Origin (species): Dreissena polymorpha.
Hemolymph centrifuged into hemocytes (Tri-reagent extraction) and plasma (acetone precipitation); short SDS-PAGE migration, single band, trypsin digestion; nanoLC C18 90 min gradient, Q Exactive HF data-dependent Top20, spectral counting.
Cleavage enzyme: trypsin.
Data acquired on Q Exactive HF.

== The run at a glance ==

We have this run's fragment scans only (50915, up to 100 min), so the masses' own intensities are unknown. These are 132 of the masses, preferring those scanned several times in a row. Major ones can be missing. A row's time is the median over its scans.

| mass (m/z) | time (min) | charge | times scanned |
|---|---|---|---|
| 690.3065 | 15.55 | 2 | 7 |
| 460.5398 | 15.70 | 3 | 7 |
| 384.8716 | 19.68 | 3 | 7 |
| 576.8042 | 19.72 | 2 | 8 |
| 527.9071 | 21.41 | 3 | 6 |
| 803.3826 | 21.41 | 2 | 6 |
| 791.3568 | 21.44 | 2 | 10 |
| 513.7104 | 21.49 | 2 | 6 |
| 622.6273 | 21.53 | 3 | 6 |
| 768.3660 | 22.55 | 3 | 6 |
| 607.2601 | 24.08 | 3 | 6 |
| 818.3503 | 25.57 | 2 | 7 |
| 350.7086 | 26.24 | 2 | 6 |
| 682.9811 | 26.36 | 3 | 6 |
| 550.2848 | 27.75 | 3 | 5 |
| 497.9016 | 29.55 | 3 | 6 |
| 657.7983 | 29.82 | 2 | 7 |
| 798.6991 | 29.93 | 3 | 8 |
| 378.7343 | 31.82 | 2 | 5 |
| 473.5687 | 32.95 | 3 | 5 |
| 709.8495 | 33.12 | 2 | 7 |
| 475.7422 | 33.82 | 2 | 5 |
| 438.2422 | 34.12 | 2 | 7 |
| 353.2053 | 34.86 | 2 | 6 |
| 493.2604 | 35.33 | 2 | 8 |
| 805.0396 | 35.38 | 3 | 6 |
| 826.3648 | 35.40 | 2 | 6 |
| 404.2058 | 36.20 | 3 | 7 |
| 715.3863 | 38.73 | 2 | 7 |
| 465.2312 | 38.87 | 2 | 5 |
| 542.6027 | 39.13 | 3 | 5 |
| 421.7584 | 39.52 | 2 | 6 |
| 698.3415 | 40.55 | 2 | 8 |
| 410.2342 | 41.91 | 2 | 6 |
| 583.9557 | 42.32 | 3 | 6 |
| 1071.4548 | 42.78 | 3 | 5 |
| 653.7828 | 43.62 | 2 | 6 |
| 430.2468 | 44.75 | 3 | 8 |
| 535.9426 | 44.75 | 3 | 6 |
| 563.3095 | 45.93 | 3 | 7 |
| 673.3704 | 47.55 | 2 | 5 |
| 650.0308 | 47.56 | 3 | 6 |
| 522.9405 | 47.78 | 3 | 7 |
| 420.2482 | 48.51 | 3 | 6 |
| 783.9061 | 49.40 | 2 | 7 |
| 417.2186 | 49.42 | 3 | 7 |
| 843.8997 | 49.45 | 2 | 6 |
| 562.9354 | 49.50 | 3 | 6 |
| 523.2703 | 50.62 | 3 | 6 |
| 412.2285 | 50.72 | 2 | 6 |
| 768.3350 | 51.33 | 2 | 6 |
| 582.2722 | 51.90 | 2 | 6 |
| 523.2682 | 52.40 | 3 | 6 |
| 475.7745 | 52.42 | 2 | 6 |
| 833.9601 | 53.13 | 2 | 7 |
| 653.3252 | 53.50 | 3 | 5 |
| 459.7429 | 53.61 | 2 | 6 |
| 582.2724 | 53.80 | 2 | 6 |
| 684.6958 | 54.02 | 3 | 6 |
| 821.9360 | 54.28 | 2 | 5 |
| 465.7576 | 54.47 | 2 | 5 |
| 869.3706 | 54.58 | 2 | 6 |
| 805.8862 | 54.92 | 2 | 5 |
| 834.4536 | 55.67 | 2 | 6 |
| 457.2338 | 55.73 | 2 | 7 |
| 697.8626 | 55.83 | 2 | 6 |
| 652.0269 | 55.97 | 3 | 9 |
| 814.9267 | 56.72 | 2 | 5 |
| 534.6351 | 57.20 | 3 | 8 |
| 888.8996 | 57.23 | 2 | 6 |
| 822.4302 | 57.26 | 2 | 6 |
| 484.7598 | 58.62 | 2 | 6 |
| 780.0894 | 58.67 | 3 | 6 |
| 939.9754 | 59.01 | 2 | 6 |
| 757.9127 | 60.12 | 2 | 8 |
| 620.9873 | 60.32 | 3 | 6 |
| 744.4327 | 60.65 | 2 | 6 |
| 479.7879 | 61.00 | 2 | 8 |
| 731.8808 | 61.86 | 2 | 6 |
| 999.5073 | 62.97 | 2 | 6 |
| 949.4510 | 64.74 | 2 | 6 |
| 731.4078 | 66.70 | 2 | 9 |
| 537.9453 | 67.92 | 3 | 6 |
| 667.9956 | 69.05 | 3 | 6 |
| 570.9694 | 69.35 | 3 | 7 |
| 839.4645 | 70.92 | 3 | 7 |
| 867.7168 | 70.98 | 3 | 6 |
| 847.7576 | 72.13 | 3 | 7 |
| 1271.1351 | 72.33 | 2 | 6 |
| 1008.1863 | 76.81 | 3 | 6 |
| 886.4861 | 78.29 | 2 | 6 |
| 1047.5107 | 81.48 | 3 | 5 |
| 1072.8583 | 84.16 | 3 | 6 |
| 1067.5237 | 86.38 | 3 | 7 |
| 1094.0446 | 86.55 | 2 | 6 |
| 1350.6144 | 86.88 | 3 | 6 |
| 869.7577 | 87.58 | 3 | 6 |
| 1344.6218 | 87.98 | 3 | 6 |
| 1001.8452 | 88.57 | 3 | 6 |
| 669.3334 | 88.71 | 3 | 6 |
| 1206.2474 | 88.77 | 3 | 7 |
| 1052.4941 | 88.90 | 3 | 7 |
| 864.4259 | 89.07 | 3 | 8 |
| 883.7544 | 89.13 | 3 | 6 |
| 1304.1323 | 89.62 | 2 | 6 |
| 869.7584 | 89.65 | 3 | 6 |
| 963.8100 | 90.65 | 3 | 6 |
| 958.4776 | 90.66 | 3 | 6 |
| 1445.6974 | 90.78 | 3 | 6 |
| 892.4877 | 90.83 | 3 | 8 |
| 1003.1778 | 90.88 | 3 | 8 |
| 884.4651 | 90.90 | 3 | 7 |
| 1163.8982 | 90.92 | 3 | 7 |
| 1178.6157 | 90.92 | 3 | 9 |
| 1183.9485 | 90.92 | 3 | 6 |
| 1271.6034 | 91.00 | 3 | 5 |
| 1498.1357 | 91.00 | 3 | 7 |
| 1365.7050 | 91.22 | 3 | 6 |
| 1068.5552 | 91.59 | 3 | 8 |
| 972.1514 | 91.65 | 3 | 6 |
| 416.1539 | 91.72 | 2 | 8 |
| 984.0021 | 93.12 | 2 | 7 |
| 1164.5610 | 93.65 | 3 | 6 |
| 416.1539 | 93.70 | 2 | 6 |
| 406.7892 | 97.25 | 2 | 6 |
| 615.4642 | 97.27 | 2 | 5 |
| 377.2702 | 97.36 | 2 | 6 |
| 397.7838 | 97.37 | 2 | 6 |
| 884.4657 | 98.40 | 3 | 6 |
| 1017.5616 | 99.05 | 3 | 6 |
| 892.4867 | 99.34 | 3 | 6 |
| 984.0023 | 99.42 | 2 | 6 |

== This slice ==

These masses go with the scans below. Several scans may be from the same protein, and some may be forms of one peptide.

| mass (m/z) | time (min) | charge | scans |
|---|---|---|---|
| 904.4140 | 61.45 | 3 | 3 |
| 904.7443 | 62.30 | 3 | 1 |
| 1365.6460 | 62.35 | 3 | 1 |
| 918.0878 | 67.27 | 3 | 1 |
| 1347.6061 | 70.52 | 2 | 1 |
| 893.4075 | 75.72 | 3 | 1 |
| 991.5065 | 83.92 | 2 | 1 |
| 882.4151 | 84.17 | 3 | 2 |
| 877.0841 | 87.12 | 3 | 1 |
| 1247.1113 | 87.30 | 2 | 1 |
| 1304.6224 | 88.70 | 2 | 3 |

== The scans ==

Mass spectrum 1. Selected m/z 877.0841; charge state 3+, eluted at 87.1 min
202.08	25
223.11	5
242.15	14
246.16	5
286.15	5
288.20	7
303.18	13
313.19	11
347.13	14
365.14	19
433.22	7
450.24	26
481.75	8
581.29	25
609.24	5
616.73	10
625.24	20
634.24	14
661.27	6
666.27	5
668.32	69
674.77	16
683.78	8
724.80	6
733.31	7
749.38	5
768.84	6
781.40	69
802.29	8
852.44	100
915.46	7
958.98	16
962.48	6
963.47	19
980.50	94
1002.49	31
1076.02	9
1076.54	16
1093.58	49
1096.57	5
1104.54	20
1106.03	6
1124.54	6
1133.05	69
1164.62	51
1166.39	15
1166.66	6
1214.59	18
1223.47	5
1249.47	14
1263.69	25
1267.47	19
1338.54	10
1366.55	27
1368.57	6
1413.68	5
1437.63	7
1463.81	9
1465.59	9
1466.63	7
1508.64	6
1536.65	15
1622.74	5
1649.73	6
Assigned peaks: 246.16: y2, 303.18: y3, 450.24: y4, 581.29: y5, 668.32: y6, 781.40: y7, 852.44: y8, 980.50: y9, 1093.58: y10, 1164.62: y11, 1263.69: y12, 1463.81: y14, 915.46: y17^2+, 958.98: y18^2+, 1002.49: y19^2+, 1076.02: y20^2+, 1104.54: y21^2+, 1133.05: y22^2+, 1214.59: y23^2+, 202.08: b2, 365.14: b3, 1267.47: b12, 1366.55: b13, 1536.65: b15, 1649.73: b16, 286.15: y3-NH3, 433.22: y4-NH3, 962.48: y9-H2O, 963.47: y9-NH3, 481.75: y9-H2O^2+, 1124.54: y22-NH3^2+, 347.13: b3-H2O, 609.24: b6-NH3, 1249.47: b12-H2O, 242.15: int(LQ), 313.19: int(ALQ)
Top hit: NSYGGFSSTQDTVVALQALSMFGAR, carrying a sodium ion in place of a proton (+21.982 Da) at an undetermined site
Estimated probability: 90%
Protein: Alpha-2-macroglobulin (DPMN_107739, A0A9D4K7I7)

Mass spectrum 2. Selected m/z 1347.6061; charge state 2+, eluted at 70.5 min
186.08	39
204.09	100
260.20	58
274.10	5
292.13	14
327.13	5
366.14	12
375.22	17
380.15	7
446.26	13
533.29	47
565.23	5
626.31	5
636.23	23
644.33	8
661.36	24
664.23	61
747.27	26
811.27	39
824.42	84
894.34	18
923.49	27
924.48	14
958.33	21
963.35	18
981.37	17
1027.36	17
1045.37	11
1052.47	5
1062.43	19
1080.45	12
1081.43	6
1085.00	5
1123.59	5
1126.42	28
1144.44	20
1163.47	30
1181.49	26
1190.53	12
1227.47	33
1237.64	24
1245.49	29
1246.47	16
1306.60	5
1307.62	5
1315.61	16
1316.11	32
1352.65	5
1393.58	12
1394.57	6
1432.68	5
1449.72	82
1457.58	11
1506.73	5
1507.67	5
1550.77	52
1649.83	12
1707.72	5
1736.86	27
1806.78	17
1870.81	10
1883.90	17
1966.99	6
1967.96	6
Assigned peaks: 260.20: y2, 375.22: y3, 446.26: y4, 533.29: y5, 661.36: y6, 824.42: y7, 923.49: y8, 1123.59: y10, 1237.64: y11, 1352.65: y12, 1449.72: y13, 1550.77: y14, 1649.83: y15, 1736.86: y16, 664.23: b7, 811.27: b8, 958.33: b9, 1045.37: b10, 1144.44: b11, 1245.49: b12, 1457.58: b14, 1870.81: b18, 644.33: y6-NH3, 1432.68: y13-NH3, 747.27: b8-CH4SO, 894.34: b9-CH4SO, 981.37: b10-CH4SO, 1027.36: b10-H2O, 1126.42: b11-H2O, 1181.49: b12-CH4SO, 1227.47: b12-H2O, 1707.72: b17-CH4SO, 1806.78: b18-CH4SO, 636.23: a7, 1315.61: precursor-CH4SO^2+, 274.10: int(SAD), 292.13: int(YQ), 327.13: int(PDN), 626.31: int(PDNSLV), 1316.11: precursor-CH4SO^2+ isotope
Top hit: (-17.03)-QDGGGEHM(+15.99)FSVTPDNSLVYQSADLK
Estimated probability: 99%
Protein: Alpha-2-macroglobulin (DPMN_107739, A0A9D4K7I7)

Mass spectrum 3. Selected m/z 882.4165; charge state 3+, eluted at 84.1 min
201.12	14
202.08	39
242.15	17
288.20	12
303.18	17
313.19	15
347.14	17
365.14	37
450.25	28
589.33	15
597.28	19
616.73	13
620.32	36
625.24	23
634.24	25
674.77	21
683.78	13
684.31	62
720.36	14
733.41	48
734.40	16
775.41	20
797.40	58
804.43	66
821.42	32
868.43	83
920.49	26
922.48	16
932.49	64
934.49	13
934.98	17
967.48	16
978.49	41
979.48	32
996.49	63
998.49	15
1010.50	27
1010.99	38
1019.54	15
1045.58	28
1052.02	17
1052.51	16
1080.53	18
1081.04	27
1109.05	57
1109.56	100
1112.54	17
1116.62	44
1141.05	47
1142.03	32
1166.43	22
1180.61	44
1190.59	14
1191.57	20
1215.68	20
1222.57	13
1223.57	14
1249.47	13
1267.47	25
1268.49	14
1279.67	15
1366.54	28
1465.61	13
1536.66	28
Against scan 1, the neutral mass is about 16.00 Da heavier. Recurring here: scan 1's b2, b3, b12, b13, b15, y3 and y4. Moved by the same mass: scan 1's y5 to 597.28, y6 to 684.31, y7 to 797.40, y8 to 868.43, y9 to 996.49.
Assigned peaks: 303.18: y3, 450.25: y4, 597.28: y5, 684.31: y6, 797.40: y7, 868.43: y8, 996.49: y9, 1109.56: y10, 1180.61: y11, 1279.67: y12, 1010.50: y19^2+, 1112.54: y21^2+, 1141.05: y22^2+, 1222.57: y23^2+, 202.08: b2, 365.14: b3, 1166.43: b11, 1267.47: b12, 1366.54: b13, 1465.61: b14, 1536.66: b15, 804.43: y8-CH4SO, 932.49: y9-CH4SO, 978.49: y9-H2O, 1045.58: y10-CH4SO, 1116.62: y11-CH4SO, 1215.68: y12-CH4SO, 1080.53: y21-CH4SO^2+, 1109.05: y22-CH4SO^2+, 347.14: b3-H2O, 1249.47: b12-H2O, 201.12: int(TV), 242.15: int(LQ), 313.19: int(ALQ), 1010.99: y19^2+ isotope, 1081.04: y21-CH4SO^2+ isotope
Top hit: NSYGGFSSTQDTVVALQALSM(+15.99)FGAR with a sodium ion in place of a proton (+21.982 Da) (unlocalised)
Estimated probability: 90%
Protein: Alpha-2-macroglobulin (DPMN_107739, A0A9D4K7I7)

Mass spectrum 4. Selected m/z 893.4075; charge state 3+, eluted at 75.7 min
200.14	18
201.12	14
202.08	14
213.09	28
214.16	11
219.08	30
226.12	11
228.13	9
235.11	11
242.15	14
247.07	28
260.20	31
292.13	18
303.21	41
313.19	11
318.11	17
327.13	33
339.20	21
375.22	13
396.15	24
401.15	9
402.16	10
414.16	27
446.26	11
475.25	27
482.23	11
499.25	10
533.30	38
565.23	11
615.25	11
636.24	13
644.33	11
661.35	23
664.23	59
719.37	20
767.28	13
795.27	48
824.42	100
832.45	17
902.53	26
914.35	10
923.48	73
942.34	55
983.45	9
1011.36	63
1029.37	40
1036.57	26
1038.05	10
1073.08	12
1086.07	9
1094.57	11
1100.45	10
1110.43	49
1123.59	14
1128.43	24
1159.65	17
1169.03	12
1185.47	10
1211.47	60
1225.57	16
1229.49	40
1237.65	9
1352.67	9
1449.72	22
Relative to scan 2, the neutral mass is about 16.00 Da lighter. Shared peaks include that scan's y5, y6, y7, y8, y10, y11, y12 and y13. Moved by the same mass: scan 2's b8 to 795.27, b9 to 942.34, b10 to 1029.37, b11 to 1128.43, b12 to 1229.49.
Assigned peaks: 260.20: y2, 375.22: y3, 446.26: y4, 533.30: y5, 661.35: y6, 824.42: y7, 923.48: y8, 1036.57: y9, 1123.59: y10, 1237.65: y11, 1352.67: y12, 1449.72: y13, 664.23: b7, 795.27: b8, 942.34: b9, 1029.37: b10, 1128.43: b11, 1229.49: b12, 615.25: b12^2+, 644.33: y6-NH3, 1011.36: b10-H2O, 1110.43: b11-H2O, 1211.47: b12-H2O, 636.24: a7, 767.28: a8, 1100.45: a11, 201.12: int(VT), 202.08: int(NS), 213.09: int(PD), 235.11: int(FS), 292.13: int(YQ), 327.13: int(PDN), 402.16: int(QSAD), 414.16: int(PDNS)
Top hit: (-17.03)-QDGGGEHMFSVTPDNSLVYQSADLK
Estimated probability: 99%
Protein: Alpha-2-macroglobulin (DPMN_107739, A0A9D4K7I7)

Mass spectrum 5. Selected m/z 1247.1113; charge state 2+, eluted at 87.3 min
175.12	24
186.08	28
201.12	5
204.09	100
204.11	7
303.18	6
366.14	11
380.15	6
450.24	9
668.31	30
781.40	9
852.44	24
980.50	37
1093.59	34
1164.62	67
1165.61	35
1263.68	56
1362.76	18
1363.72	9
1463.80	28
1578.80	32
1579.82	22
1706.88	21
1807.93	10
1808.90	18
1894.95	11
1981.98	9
Relative to scan 1, this peptide measures about 136.02 Da lighter. The peaks in common include scan 1's y6, y7, y8, y9, y10, y11, y12 and y14.
Assigned peaks: 175.12: y1, 303.18: y3, 450.24: y4, 668.31: y6, 781.40: y7, 852.44: y8, 980.50: y9, 1093.59: y10, 1164.62: y11, 1263.68: y12, 1362.76: y13, 1463.80: y14, 1578.80: y15, 1706.88: y16, 1807.93: y17, 1894.95: y18, 1981.98: y19, 1808.90: b18-NH3, 201.12: int(TV)
Top hit: SYGGFSSTQDTVVALQALSMFGAR
Estimated probability: 99%
Protein: Alpha-2-macroglobulin (DPMN_107739, A0A9D4K7I7)

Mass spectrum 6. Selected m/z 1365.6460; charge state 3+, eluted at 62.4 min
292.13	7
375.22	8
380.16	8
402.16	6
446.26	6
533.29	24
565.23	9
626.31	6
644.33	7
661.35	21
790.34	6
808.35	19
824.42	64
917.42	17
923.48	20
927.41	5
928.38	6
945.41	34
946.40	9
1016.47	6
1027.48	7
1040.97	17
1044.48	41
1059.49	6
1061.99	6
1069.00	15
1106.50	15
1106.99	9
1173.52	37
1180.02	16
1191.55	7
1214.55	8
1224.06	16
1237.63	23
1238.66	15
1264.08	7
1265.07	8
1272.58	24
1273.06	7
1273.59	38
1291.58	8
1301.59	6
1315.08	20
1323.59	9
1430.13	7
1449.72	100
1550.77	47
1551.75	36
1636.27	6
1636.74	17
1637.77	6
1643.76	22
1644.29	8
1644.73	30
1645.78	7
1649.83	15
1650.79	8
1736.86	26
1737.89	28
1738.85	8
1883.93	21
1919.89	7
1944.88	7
Against scan 4, the neutral mass is about 1416.72 Da heavier. Recurring here: that scan's y3, y4, y5, y6, y7, y8, y11 and y13. Moved by the same mass, divided by the ion's charge: that scan's b12^2+ to 1323.59 (b25^2+ here).
Assigned peaks: 375.22: y3, 446.26: y4, 533.29: y5, 661.35: y6, 824.42: y7, 923.48: y8, 1237.63: y11, 1449.72: y13, 1550.77: y14, 1649.83: y15, 1736.86: y16, 1883.93: y17, 1644.29: y30^2+, 808.35: b8, 945.41: b9, 1044.48: b10, 1173.52: b11, 1272.58: b12, 1643.76: b15, 1040.97: b20^2+, 1106.50: b21^2+, 1180.02: b22^2+, 1273.06: b24^2+, 1323.59: b25^2+, 1636.27: b31^2+, 644.33: y6-NH3, 790.34: b8-H2O, 927.41: b9-H2O, 928.38: b9-NH3, 1214.55: b23-H2O^2+, 1264.08: b24-H2O^2+, 1315.08: b25-NH3^2+, 1016.47: a10, 292.13: int(YQ)
Top hit: TFSGDSNVHVEVKQDGGGEHMFSVTPDNSLVYQSADLK
Estimated probability: 99%
Protein: Alpha-2-macroglobulin (DPMN_107739, A0A9D4K7I7)

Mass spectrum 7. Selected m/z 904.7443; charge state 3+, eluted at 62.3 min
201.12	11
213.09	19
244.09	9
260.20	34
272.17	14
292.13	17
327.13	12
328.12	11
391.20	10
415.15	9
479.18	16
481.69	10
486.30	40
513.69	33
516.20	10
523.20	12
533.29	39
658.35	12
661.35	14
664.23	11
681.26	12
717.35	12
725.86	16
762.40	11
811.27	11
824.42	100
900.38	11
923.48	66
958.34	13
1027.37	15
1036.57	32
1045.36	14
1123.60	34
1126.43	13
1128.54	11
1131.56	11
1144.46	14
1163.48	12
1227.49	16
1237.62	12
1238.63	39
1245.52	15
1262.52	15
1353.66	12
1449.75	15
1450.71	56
Relative to scan 2, the neutral mass is about 18.01 Da heavier. The peaks in common include scan 2's y2, y5, y6, y7, y8 and y10.
Assigned peaks: 260.20: y2, 533.29: y5, 661.35: y6, 824.42: y7, 923.48: y8, 1036.57: y9, 1123.60: y10, 1238.63: y11, 1353.66: y12, 1450.71: y13, 725.86: y13^2+, 244.09: b2, 415.15: b5, 681.26: b7, 1262.52: b12, 717.35: y13-NH3^2+, 664.23: b7-NH3, 811.27: b8-NH3, 958.34: b9-NH3, 479.18: b9-H2O^2+, 1045.36: b10-NH3, 523.20: b10-NH3^2+, 201.12: int(VT), 213.09: int(PD), 292.13: int(YQ), 328.12: int(PDN(+0.98)), 391.20: int(VYQ)
Top hit: QDGGGEHM(+15.99)FSVTPDN(+0.98)SLVYQSADLK
Estimated probability: 95%
Protein: Alpha-2-macroglobulin (DPMN_107739, A0A9D4K7I7)

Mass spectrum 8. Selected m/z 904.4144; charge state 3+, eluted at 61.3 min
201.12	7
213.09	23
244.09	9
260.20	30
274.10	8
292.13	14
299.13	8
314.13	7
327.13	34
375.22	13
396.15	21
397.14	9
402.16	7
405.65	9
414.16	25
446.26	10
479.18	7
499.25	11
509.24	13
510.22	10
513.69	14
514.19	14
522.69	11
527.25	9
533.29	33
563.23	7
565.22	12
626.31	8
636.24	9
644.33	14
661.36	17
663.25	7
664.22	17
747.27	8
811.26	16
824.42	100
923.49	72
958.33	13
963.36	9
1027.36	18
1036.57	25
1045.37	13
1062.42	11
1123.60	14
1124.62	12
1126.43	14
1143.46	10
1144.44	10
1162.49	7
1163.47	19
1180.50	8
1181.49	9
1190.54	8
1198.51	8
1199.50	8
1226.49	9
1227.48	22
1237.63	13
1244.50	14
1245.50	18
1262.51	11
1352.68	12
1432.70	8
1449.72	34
Relative to scan 7, this peptide measures about 0.99 Da lighter. The peaks in common include that scan's b12, y2, y5, y6, y7, y8, y9 and y10. Moved by the same mass: scan 7's y11 to 1237.63, y12 to 1352.68, y13 to 1449.72.
Assigned peaks: 260.20: y2, 375.22: y3, 446.26: y4, 533.29: y5, 661.36: y6, 824.42: y7, 923.49: y8, 1036.57: y9, 1123.60: y10, 1237.63: y11, 1352.68: y12, 1449.72: y13, 244.09: b2, 1262.51: b12, 644.33: y6-NH3, 1432.70: y13-NH3, 397.14: b5-H2O, 663.25: b7-H2O, 664.22: b7-NH3, 811.26: b8-NH3, 405.65: b8-H2O^2+, 958.33: b9-NH3, 479.18: b9-H2O^2+, 1045.37: b10-NH3, 522.69: b10-H2O^2+, 1143.46: b11-H2O, 1144.44: b11-NH3, 1198.51: b12-CH4SO, 1244.50: b12-H2O, 1245.50: b12-NH3, 201.12: int(VT), 213.09: int(PD), 274.10: int(SAD), 292.13: int(YQ), 314.13: int(TPD), 327.13: int(PDN), 402.16: int(QSAD), 414.16: int(PDNS), 527.25: int(PDNSL), 626.31: int(PDNSLV)
Top hit: QDGGGEHM(+15.99)FSVTPDNSLVYQSADLK
Estimated probability: 99%
Protein: Alpha-2-macroglobulin (DPMN_107739, A0A9D4K7I7)

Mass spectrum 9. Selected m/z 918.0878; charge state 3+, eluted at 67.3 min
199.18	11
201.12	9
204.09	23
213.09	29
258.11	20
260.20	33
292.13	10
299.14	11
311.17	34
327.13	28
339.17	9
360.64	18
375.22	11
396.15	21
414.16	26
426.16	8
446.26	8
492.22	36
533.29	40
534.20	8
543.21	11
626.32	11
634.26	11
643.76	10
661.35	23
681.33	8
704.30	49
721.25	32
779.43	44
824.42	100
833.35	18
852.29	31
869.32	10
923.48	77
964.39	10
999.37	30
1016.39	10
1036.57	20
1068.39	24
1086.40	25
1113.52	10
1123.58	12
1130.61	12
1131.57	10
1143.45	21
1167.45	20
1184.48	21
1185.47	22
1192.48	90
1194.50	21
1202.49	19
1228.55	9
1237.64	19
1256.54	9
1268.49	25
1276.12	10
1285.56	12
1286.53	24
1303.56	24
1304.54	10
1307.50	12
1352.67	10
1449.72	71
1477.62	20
Compared with scan 8, the neutral mass is about 41.02 Da heavier. The peaks in common include that scan's y5, y6, y7, y8, y9, y11, y12 and y13.
Assigned peaks: 260.20: y2, 375.22: y3, 446.26: y4, 533.29: y5, 661.35: y6, 824.42: y7, 923.48: y8, 1036.57: y9, 1237.64: y11, 1352.67: y12, 1449.72: y13, 869.32: b8, 1016.39: b9, 1202.49: b11, 721.25: b7-NH3, 360.64: b7-H2O^2+, 852.29: b8-NH3, 426.16: b8-H2O^2+, 999.37: b9-NH3, 1086.40: b10-NH3, 543.21: b10-H2O^2+, 1184.48: b11-H2O, 1185.47: b11-NH3, 1286.53: b12-NH3, 643.76: b12-NH3^2+, 201.12: int(VT), 213.09: int(PD), 292.13: int(YQ), 327.13: int(PDN), 414.16: int(PDNS)
Top hit: QDGGGEH(+57.02)MFSVTPDNSLVYQSADLK
Estimated probability: 60%
Other possibilities: QDGGGE(+57.02)HMFSVTPDNSLVYQSADLK 5%
The site of the modification is ambiguous.
Protein: Alpha-2-macroglobulin (DPMN_107739, A0A9D4K7I7), if the peptide is right

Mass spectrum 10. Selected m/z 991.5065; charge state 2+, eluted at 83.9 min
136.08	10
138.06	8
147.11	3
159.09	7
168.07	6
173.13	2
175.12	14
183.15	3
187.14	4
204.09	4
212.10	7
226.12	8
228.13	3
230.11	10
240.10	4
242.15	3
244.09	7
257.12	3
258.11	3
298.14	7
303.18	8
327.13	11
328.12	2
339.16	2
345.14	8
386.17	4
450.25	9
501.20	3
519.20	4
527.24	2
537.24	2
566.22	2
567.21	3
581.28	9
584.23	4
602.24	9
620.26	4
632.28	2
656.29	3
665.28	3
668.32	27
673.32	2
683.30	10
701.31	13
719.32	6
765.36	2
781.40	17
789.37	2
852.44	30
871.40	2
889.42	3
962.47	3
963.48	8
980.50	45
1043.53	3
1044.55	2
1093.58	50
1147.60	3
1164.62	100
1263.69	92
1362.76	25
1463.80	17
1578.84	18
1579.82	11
Compared with scan 5, the neutral mass is about 511.21 Da lighter. Shared peaks include that scan's y7, y8, y9, y10, y11, y12, y13 and y14.
Assigned peaks: 175.12: y1, 303.18: y3, 450.25: y4, 581.28: y5, 668.32: y6, 781.40: y7, 852.44: y8, 980.50: y9, 1093.58: y10, 1164.62: y11, 1263.69: y12, 1362.76: y13, 1463.80: y14, 1578.84: y15, 519.20: b5, 620.26: b6, 719.32: b7, 889.42: b9, 963.48: y9-NH3, 1147.60: y11-NH3, 258.11: b3-H2O, 386.17: b4-H2O, 501.20: b5-H2O, 602.24: b6-H2O, 701.31: b7-H2O, 212.10: int(TQ-H2O), 230.11: int(TQ), 242.15: int(LQ), 244.09: int(QD), 327.13: int(TQD-H2O), 345.14: int(TQD)
Top hit: SSTQDTVVALQALSMFGAR
Estimated probability: 99%
Protein: Alpha-2-macroglobulin (DPMN_107739, A0A9D4K7I7)

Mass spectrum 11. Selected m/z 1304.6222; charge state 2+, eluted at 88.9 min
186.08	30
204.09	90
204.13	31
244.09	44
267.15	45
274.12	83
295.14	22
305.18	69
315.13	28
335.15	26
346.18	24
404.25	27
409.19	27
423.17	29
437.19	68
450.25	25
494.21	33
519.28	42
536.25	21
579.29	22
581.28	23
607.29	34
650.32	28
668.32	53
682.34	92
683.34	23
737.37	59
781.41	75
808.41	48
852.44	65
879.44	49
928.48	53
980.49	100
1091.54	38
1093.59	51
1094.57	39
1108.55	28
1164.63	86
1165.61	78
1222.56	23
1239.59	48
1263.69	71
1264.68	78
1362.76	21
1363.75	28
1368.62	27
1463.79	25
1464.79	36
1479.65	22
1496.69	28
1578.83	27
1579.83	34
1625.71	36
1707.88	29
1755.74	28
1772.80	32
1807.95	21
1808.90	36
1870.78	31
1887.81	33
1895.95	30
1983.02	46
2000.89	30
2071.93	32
Relative to scan 1, this peptide measures about 21.00 Da lighter. The peaks in common include scan 1's y6, y7, y8, y9, y10, y11, y12 and y14.
Assigned peaks: 450.25: y4, 581.28: y5, 668.32: y6, 781.41: y7, 852.44: y8, 980.49: y9, 1093.59: y10, 1164.63: y11, 1263.69: y12, 1362.76: y13, 1463.79: y14, 1578.83: y15, 1707.88: y16, 1808.90: y17, 1895.95: y18, 1983.02: y19, 423.17: int(SMFG), 1464.79: y14 isotope, 1579.83: y15 isotope
Top hit: NSYGGFSSTQ(+0.98)DTVVALQALSMFGAR
Estimated probability: 90%
Protein: Alpha-2-macroglobulin (DPMN_107739, A0A9D4K7I7)

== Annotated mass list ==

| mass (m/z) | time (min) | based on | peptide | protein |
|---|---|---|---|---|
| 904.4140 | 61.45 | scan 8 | QDGGGEHM(+15.99)FSVTPDNSLVYQSADLK | Alpha-2-macroglobulin (A0A9D4K7I7) |
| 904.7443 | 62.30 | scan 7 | QDGGGEHM(+15.99)FSVTPDN(+0.98)SLVYQSADLK | Alpha-2-macroglobulin (A0A9D4K7I7) |
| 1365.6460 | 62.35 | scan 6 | TFSGDSNVHVEVKQDGGGEHMFSVTPDNSLVYQSADLK | Alpha-2-macroglobulin (A0A9D4K7I7) |
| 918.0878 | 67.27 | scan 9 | QDGGGEH(+57.02)MFSVTPDNSLVYQSADLK (uncertain) | Alpha-2-macroglobulin (A0A9D4K7I7), if the peptide is right |
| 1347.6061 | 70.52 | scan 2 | (-17.03)-QDGGGEHM(+15.99)FSVTPDNSLVYQSADLK | Alpha-2-macroglobulin (A0A9D4K7I7) |
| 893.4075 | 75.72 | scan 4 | (-17.03)-QDGGGEHMFSVTPDNSLVYQSADLK | Alpha-2-macroglobulin (A0A9D4K7I7) |
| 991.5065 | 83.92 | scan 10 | SSTQDTVVALQALSMFGAR | Alpha-2-macroglobulin (A0A9D4K7I7) |
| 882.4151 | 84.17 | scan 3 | NSYGGFSSTQDTVVALQALSM(+15.99)FGAR plus a sodium ion in place of a proton (+21.982 Da), site not determined | Alpha-2-macroglobulin (A0A9D4K7I7) |
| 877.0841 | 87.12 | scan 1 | NSYGGFSSTQDTVVALQALSMFGAR with a sodium ion in place of a proton (+21.982 Da) (unlocalised) | Alpha-2-macroglobulin (A0A9D4K7I7) |
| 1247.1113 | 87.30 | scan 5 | SYGGFSSTQDTVVALQALSMFGAR | Alpha-2-macroglobulin (A0A9D4K7I7) |
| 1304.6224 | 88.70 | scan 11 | NSYGGFSSTQ(+0.98)DTVVALQALSMFGAR | Alpha-2-macroglobulin (A0A9D4K7I7) |

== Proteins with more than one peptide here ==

- Scans 1, 2, 3, 4, 5, 6, 7, 8, 10 and 11: 5 peptides of Alpha-2-macroglobulin (DPMN_107739, A0A9D4K7I7). These scans cover residues 1382-1444 of its 1786 residues. Scan 9 may belong here too.